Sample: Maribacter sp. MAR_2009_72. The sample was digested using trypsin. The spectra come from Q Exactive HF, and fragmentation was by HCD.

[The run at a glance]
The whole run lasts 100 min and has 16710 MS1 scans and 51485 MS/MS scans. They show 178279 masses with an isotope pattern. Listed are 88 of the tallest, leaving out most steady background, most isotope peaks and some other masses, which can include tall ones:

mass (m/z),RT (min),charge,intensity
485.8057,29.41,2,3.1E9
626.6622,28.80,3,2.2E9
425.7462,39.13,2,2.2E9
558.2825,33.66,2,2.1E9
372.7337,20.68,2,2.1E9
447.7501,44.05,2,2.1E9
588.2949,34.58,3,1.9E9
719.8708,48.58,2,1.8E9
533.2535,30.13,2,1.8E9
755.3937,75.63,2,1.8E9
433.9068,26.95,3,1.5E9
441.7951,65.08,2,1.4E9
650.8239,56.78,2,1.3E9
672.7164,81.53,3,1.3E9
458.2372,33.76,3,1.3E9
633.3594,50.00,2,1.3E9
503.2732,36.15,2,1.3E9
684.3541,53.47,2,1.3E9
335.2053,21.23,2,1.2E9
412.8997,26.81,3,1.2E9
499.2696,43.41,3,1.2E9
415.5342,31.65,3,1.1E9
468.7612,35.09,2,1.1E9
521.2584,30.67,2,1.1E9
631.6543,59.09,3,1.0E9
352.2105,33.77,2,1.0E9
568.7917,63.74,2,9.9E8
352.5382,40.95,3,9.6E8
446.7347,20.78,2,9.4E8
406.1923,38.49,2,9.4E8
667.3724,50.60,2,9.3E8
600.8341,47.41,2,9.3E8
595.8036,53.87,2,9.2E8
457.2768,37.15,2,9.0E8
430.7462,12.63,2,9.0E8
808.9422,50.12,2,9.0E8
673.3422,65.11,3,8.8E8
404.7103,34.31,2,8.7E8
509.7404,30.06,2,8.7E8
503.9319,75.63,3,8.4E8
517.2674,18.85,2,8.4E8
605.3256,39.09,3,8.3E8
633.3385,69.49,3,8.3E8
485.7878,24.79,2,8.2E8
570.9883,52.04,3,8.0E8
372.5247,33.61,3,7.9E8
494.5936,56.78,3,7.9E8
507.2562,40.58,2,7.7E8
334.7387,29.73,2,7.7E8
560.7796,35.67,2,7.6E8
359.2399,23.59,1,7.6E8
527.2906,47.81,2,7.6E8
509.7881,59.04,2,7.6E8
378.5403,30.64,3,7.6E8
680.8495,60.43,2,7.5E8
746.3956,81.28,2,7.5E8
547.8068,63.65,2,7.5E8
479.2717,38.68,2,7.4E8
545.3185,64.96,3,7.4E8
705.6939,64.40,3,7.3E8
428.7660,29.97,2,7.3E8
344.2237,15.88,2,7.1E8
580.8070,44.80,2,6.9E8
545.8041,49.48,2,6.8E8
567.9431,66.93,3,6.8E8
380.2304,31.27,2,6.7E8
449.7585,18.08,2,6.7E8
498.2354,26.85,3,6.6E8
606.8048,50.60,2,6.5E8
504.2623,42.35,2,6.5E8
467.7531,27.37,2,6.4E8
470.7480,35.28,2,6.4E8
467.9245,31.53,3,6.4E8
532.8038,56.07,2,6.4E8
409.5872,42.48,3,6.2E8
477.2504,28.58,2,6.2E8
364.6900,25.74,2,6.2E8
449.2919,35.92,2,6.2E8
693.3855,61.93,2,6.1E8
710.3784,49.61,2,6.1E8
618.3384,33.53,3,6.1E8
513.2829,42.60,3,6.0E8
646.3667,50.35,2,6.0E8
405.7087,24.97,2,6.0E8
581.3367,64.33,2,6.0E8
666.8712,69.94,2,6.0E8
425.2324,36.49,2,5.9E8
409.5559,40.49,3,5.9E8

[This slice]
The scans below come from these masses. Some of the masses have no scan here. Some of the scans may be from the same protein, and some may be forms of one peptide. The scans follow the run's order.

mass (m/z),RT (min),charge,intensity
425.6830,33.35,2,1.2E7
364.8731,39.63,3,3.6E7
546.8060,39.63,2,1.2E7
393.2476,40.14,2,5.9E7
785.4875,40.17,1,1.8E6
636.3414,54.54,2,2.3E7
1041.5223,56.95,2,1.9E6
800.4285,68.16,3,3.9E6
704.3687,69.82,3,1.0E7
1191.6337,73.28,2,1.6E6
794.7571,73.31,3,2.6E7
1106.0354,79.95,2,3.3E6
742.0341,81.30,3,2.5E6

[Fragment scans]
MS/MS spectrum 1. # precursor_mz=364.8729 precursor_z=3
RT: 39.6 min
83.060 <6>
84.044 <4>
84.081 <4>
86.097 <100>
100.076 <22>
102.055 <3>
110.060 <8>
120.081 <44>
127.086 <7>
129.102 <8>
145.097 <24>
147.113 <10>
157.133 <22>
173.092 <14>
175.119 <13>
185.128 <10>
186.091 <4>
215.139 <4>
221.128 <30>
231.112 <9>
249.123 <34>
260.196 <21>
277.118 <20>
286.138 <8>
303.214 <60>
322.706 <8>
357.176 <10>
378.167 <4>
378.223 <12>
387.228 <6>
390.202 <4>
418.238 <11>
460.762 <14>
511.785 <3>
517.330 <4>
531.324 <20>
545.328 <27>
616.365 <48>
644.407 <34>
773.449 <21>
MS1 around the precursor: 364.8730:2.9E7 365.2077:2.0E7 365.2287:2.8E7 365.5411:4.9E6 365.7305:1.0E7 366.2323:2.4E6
Ranked matches: {"ATFEILDKR": "firm"}
Protein: Membrane fusion protein, multidrug efflux system (SAMN05192540_0977, A0A1H4KM39, Maribacter dokdonensis)
Ion assignments: 84.044 (imm(E-H2O)); 84.081 (imm(K-NH3)); 86.097 (imm(L/I)); 102.055 (imm(E)); 120.081 (imm(F)); 145.097 (a2); 173.092 (b2); 175.119 (y1); 221.128 (internal TF-CO); 231.112 (internal TF-H2O); 249.123 (internal TF); 277.118 (internal FE); 303.214 (y2); 322.706 (y5++); 378.167 (internal TFE); 378.223 (y6-H2O++); 387.228 (y6++); 390.202 (internal FEI); 418.238 (y3); 460.762 (y7++); 531.324 (y4); 644.407 (y5); 773.449 (y6)

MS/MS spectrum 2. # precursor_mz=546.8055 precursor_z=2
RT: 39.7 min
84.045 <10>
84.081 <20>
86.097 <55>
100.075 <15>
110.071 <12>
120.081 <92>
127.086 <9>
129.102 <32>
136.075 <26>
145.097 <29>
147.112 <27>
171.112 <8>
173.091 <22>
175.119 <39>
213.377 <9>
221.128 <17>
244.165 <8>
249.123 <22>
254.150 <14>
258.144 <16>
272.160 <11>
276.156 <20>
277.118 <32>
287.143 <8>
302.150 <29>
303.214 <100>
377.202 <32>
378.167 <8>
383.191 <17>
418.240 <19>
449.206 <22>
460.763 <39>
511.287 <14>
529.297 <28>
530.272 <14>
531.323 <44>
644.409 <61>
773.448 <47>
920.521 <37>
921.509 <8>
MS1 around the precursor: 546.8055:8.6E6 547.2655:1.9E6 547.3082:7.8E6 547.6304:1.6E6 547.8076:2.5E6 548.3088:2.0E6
Same neutral mass as scan 1, at another charge and at about the same time. The peaks in common include scan 1's b2, y1, y2, y3, y4, y5, y6 and y7++.
Ranked matches: {"ATFEILDKR": "firm"}
Protein: Membrane fusion protein, multidrug efflux system (SAMN05192540_0977, A0A1H4KM39, Maribacter dokdonensis)
Ion assignments: 84.045 (imm(E-H2O)); 84.081 (imm(K-NH3)); 86.097 (imm(L/I)); 120.081 (imm(F)); 145.097 (a2); 173.091 (b2); 175.119 (y1); 221.128 (internal TF-CO); 249.123 (internal TF); 277.118 (internal FE); 302.150 (b3-H2O); 303.214 (y2); 378.167 (internal TFE); 418.240 (y3); 449.206 (b4); 460.763 (y7++); 511.287 (y8++); 531.323 (y4); 644.409 (y5); 773.448 (y6); 920.521 (y7)

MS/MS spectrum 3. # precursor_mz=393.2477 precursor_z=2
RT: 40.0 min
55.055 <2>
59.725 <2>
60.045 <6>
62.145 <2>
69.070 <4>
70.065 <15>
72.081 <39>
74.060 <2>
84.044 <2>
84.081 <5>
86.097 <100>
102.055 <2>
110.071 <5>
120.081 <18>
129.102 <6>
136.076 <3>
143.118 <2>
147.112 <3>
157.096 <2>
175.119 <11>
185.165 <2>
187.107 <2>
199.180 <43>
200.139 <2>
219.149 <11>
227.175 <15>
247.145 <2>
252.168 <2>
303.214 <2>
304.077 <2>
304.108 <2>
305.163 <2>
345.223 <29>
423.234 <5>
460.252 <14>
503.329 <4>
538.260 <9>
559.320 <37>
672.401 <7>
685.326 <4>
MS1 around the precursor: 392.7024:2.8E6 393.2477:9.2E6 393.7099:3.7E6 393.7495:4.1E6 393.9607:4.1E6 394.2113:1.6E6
Ranked matches: {"ILVDGIR": "firm"}
Protein: Membrane fusion protein, multidrug efflux system (SAMN05192540_0977, A0A1H4KM39, Maribacter dokdonensis)
Ion assignments: 72.081 (imm(V)); 86.097 (imm(L/I)); 175.119 (y1); 199.180 (a2); 227.175 (b2); 345.223 (y3); 460.252 (y4); 559.320 (y5); 672.401 (y6)

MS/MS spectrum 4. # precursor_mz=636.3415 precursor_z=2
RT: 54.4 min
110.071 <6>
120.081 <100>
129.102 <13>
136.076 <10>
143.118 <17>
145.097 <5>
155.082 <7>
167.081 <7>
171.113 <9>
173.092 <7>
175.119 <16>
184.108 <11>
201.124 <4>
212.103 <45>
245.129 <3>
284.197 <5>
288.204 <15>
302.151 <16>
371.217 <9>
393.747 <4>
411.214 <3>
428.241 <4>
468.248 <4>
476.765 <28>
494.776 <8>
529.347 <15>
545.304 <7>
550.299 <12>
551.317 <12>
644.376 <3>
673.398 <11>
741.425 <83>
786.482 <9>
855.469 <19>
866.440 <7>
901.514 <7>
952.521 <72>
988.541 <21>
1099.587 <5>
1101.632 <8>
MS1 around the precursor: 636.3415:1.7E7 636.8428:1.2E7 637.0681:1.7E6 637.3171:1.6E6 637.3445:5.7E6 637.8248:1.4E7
Ranked matches: {"ATFPNPDQILR": "firm"}
Protein: Membrane fusion protein, multidrug efflux system (SAMN05192540_0977, A0A1H4KM39, Maribacter dokdonensis)
Ion assignments: 120.081 (imm(F)); 145.097 (a2); 155.082 (b2-H2O); 173.092 (b2); 175.119 (y1); 184.108 (internal PN-CO); 212.103 (internal PN); 245.129 (internal FP); 288.204 (y2); 302.151 (b3-H2O); 371.217 (y6++); 428.241 (y7++); 468.248 (y8-NH3++); 476.765 (y8++); 529.347 (y4); 550.299 (y9++); 644.376 (y5); 741.425 (y6); 855.469 (y7); 952.521 (y8); 1099.587 (y9)

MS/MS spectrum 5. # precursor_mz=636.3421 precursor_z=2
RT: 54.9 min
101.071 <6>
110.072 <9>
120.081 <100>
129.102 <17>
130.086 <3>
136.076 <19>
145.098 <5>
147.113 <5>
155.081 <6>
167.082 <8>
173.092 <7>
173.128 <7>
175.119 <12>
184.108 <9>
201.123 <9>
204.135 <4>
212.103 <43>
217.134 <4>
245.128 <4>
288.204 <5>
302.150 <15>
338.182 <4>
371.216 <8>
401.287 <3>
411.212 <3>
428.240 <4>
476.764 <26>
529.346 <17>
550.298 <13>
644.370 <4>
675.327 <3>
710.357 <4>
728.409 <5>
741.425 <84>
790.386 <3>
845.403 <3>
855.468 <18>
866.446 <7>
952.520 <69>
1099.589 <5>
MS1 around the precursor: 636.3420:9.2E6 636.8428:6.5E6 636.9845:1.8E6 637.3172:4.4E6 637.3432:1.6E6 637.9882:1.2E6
Same precursor as scan 4. Recurring here: that scan's y6, y6++, y7, y7++, y8, y8++, y9 and y9++.
Ranked matches: {"ATFPNPDQILR": "firm"}
Protein: Membrane fusion protein, multidrug efflux system (SAMN05192540_0977, A0A1H4KM39, Maribacter dokdonensis)
Ion assignments: 101.071 (imm(Q)); 120.081 (imm(F)); 145.098 (a2); 155.081 (b2-H2O); 173.092 (b2); 175.119 (y1); 184.108 (internal PN-CO); 212.103 (internal PN); 217.134 (internal FP-CO); 245.128 (internal FP); 288.204 (y2); 302.150 (b3-H2O); 371.216 (y6++); 401.287 (y3); 428.240 (y7++); 476.764 (y8++); 529.346 (y4); 550.298 (y9++); 644.370 (y5); 741.425 (y6); 855.468 (y7); 952.520 (y8); 1099.589 (y9)

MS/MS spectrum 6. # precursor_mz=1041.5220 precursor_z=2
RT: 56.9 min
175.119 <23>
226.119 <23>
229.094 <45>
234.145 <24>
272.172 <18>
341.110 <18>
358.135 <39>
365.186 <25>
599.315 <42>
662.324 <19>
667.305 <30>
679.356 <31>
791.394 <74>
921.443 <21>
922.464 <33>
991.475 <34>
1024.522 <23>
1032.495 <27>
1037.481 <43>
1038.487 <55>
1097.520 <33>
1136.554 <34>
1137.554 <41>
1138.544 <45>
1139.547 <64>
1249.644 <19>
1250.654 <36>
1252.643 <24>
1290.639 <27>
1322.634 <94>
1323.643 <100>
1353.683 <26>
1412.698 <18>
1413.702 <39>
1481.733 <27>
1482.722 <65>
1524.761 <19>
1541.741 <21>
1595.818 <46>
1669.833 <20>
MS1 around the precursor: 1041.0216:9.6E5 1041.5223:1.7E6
Ranked matches: {"NNEKIETLFAEPTEVMSK isolated at M+2": "good"}
Protein: Membrane fusion protein, multidrug efflux system (SAMN05192540_0977, A0A1H4KM39, Maribacter dokdonensis)
Ion assignments: 229.094 (b2); 234.145 (y2); 341.110 (b3-NH3); 358.135 (b3); 365.186 (y3); 599.315 (b5); 791.394 (y7); 991.475 (y9); 1138.544 (y10); 1139.547 (y10 iso1); 1481.733 (y13)

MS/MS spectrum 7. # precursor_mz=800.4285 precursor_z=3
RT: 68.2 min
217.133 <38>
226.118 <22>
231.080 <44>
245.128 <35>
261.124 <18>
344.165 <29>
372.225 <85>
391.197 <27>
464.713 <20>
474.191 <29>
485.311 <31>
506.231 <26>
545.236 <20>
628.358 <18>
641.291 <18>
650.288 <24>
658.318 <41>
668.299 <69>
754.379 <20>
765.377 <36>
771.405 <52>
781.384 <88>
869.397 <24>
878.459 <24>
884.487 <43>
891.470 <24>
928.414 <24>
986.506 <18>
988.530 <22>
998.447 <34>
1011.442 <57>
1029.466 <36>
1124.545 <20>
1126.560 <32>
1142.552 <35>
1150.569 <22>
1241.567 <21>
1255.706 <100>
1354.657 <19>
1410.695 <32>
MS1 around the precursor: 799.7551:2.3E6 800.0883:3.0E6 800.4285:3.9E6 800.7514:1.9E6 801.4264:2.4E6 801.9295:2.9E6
Ranked matches: {"HGETGSVLM[Oxidation]TIPFNDALIIPQK isolated at M+2": "good"}
Protein: Membrane fusion protein, multidrug efflux system (SAMN05192540_0977, A0A1H4KM39, Maribacter dokdonensis)
Ion assignments: 217.133 (internal PF-CO); 226.118 (internal PQ); 245.128 (internal PF); 261.124 (internal LM[Oxidation]); 372.225 (y3); 391.197 (b8++); 464.713 (b9++); 485.311 (y4); 506.231 (b10-H2O++); 545.236 (internal PFNDA); 628.358 (y11++); 650.288 (b7-H2O); 658.318 (internal PFNDAL); 668.299 (b7); 781.384 (b8); 928.414 (b9); 1029.466 (b10); 1124.545 (b11-H2O); 1142.552 (b11); 1255.706 (y11)

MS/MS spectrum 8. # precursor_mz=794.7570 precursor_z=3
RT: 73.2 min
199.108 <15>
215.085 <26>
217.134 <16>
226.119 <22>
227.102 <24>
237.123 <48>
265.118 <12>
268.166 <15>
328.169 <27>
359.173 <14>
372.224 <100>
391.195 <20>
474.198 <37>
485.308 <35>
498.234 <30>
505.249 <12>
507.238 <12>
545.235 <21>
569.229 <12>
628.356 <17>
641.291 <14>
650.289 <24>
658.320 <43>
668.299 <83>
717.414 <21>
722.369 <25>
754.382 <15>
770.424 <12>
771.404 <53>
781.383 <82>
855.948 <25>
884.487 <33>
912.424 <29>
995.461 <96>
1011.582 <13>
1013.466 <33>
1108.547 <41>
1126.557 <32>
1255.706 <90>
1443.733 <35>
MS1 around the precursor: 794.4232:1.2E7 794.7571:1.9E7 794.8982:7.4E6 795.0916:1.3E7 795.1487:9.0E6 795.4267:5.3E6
Ranked matches: {"HGETGSVLMTIPFNDALIIPQK isolated at M+1": "good"}
Protein: Membrane fusion protein, multidrug efflux system (SAMN05192540_0977, A0A1H4KM39, Maribacter dokdonensis)
Ion assignments: 226.119 (internal PQ); 359.173 (internal PFN); 372.224 (y3); 391.195 (b8++); 474.198 (internal PFND); 485.308 (y4); 498.234 (b10-H2O++); 507.238 (b10++); 545.235 (internal PFNDA); 569.229 (b6); 628.356 (y11++); 650.289 (b7-H2O); 658.320 (internal PFNDAL); 668.299 (b7); 781.383 (b8); 912.424 (b9); 995.461 (b10-H2O); 1011.582 (y9); 1013.466 (b10); 1108.547 (b11-H2O); 1126.557 (b11); 1255.706 (y11)

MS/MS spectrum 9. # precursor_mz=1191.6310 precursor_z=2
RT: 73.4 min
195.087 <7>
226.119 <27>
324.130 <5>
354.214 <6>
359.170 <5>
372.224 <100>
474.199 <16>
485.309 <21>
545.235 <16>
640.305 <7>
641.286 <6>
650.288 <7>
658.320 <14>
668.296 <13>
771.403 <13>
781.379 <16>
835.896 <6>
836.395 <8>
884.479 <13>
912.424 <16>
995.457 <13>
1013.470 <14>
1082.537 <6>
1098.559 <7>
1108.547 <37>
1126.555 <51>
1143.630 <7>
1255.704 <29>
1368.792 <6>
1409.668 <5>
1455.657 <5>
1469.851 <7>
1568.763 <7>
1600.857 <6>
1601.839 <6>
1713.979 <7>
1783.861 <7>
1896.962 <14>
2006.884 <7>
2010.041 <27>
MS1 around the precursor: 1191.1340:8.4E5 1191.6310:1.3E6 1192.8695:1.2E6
Ranked matches: {"HGETGSVLMTIPFNDALIIPQK isolated at M+1": "firm"}
Protein: Membrane fusion protein, multidrug efflux system (SAMN05192540_0977, A0A1H4KM39, Maribacter dokdonensis)
Ion assignments: 195.087 (b2); 226.119 (internal PQ); 324.130 (b3); 354.214 (y3-H2O); 359.170 (internal PFN); 372.224 (y3); 474.199 (internal PFND); 485.309 (y4); 545.235 (internal PFNDA); 640.305 (a7); 650.288 (b7-H2O); 658.320 (internal PFNDAL); 668.296 (b7); 781.379 (b8); 835.896 (b16++); 836.395 (b16++ iso1); 912.424 (b9); 995.457 (b10-H2O); 1013.470 (b10); 1098.559 (a11); 1108.547 (b11-H2O); 1126.555 (b11); 1255.704 (y11); 1368.792 (y12); 1469.851 (y13); 1600.857 (y14); 1713.979 (y15); 1783.861 (b17); 1896.962 (b18); 2010.041 (b19)

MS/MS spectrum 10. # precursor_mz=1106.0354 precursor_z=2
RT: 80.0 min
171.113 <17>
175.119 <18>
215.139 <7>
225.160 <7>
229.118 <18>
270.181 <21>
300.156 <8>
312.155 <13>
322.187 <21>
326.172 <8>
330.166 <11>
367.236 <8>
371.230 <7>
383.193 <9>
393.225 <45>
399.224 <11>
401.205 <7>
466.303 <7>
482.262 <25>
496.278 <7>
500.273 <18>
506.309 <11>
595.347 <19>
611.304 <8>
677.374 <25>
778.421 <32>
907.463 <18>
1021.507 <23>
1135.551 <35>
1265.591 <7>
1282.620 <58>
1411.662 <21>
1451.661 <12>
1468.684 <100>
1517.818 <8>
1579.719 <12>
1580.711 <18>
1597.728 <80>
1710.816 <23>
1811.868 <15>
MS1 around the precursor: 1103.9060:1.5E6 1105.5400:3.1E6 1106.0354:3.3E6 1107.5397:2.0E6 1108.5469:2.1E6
Ranked matches: {"GIVETIEGEFNNETGNIAFR isolated at M+1": "firm"}
Protein: Membrane fusion protein, multidrug efflux system (SAMN05192540_0977, A0A1H4KM39, Maribacter dokdonensis)
Ion assignments: 171.113 (b2); 175.119 (y1); 215.139 (internal TI); 229.118 (internal VE); 270.181 (b3); 300.156 (internal IEG); 312.155 (internal VET-H2O); 322.187 (y2); 330.166 (internal VET); 371.230 (a4); 393.225 (y3); 399.224 (b4); 401.205 (internal TIEG); 482.262 (b5-H2O); 500.273 (b5); 506.309 (y4); 595.347 (b6-H2O); 677.374 (y6); 778.421 (y7); 907.463 (y8); 1021.507 (y9); 1135.551 (y10); 1265.591 (y11-NH3); 1282.620 (y11); 1411.662 (y12); 1451.661 (y13-NH3); 1468.684 (y13); 1579.719 (y14-H2O); 1580.711 (y14-NH3); 1597.728 (y14); 1710.816 (y15); 1811.868 (y16)

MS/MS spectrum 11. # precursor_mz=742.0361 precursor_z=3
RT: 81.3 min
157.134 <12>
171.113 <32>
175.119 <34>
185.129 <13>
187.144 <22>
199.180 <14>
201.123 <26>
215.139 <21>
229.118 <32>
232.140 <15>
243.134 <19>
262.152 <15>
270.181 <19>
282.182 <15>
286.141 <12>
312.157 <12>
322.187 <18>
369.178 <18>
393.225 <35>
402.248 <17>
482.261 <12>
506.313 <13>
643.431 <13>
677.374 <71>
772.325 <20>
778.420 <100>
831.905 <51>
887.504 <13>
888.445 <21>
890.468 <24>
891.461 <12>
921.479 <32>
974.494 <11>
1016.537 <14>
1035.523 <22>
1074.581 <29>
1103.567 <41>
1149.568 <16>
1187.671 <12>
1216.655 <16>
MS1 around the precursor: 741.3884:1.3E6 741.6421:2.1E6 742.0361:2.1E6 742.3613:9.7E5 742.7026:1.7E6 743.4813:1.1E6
Ranked matches: {"GIVETIEGEFNNE[Methyl]TGNIAFR": "good"}
Protein: Membrane fusion protein, multidrug efflux system (SAMN05192540_0977, A0A1H4KM39, Maribacter dokdonensis)
Ion assignments: 157.134 (internal IA-CO); 171.113 (b2); 175.119 (y1); 185.129 (internal IA); 187.144 (internal TI-CO); 201.123 (internal VE-CO); 215.139 (internal TI); 229.118 (internal VE); 243.134 (internal IE); 270.181 (b3); 322.187 (y2); 393.225 (y3); 482.261 (b5-H2O); 506.313 (y4); 677.374 (y6); 778.420 (y7); 921.479 (y8); 1035.523 (y9); 1149.568 (y10)

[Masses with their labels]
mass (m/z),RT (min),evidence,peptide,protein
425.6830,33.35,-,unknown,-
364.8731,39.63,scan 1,ATFEILDKR,"Membrane fusion protein, multidrug efflux system (A0A1H4KM39)"
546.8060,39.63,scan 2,ATFEILDKR,"Membrane fusion protein, multidrug efflux system (A0A1H4KM39)"
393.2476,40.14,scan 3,ILVDGIR,"Membrane fusion protein, multidrug efflux system (A0A1H4KM39)"
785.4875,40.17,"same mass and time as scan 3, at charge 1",ILVDGIR,"Membrane fusion protein, multidrug efflux system (A0A1H4KM39)"
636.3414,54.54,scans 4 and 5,ATFPNPDQILR,"Membrane fusion protein, multidrug efflux system (A0A1H4KM39)"
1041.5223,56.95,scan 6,NNEKIETLFAEPTEVMSK isolated at M+2,"Membrane fusion protein, multidrug efflux system (A0A1H4KM39)"
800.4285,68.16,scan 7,HGETGSVLM[Oxidation]TIPFNDALIIPQK isolated at M+2,"Membrane fusion protein, multidrug efflux system (A0A1H4KM39)"
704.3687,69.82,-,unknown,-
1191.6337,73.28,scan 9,HGETGSVLMTIPFNDALIIPQK isolated at M+1,"Membrane fusion protein, multidrug efflux system (A0A1H4KM39)"
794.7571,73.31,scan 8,HGETGSVLMTIPFNDALIIPQK isolated at M+1,"Membrane fusion protein, multidrug efflux system (A0A1H4KM39)"
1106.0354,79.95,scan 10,GIVETIEGEFNNETGNIAFR isolated at M+1,"Membrane fusion protein, multidrug efflux system (A0A1H4KM39)"
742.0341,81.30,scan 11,GIVETIEGEFNNE[Methyl]TGNIAFR,"Membrane fusion protein, multidrug efflux system (A0A1H4KM39)"

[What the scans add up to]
- Scans 1, 2, 3, 4, 5, 6, 7, 8, 9, 10 and 11: 6 peptides of Membrane fusion protein, multidrug efflux system (SAMN05192540_0977, A0A1H4KM39, Maribacter dokdonensis). These scans cover residues 229-290, 328-334 and 338-355 of its 361 residues.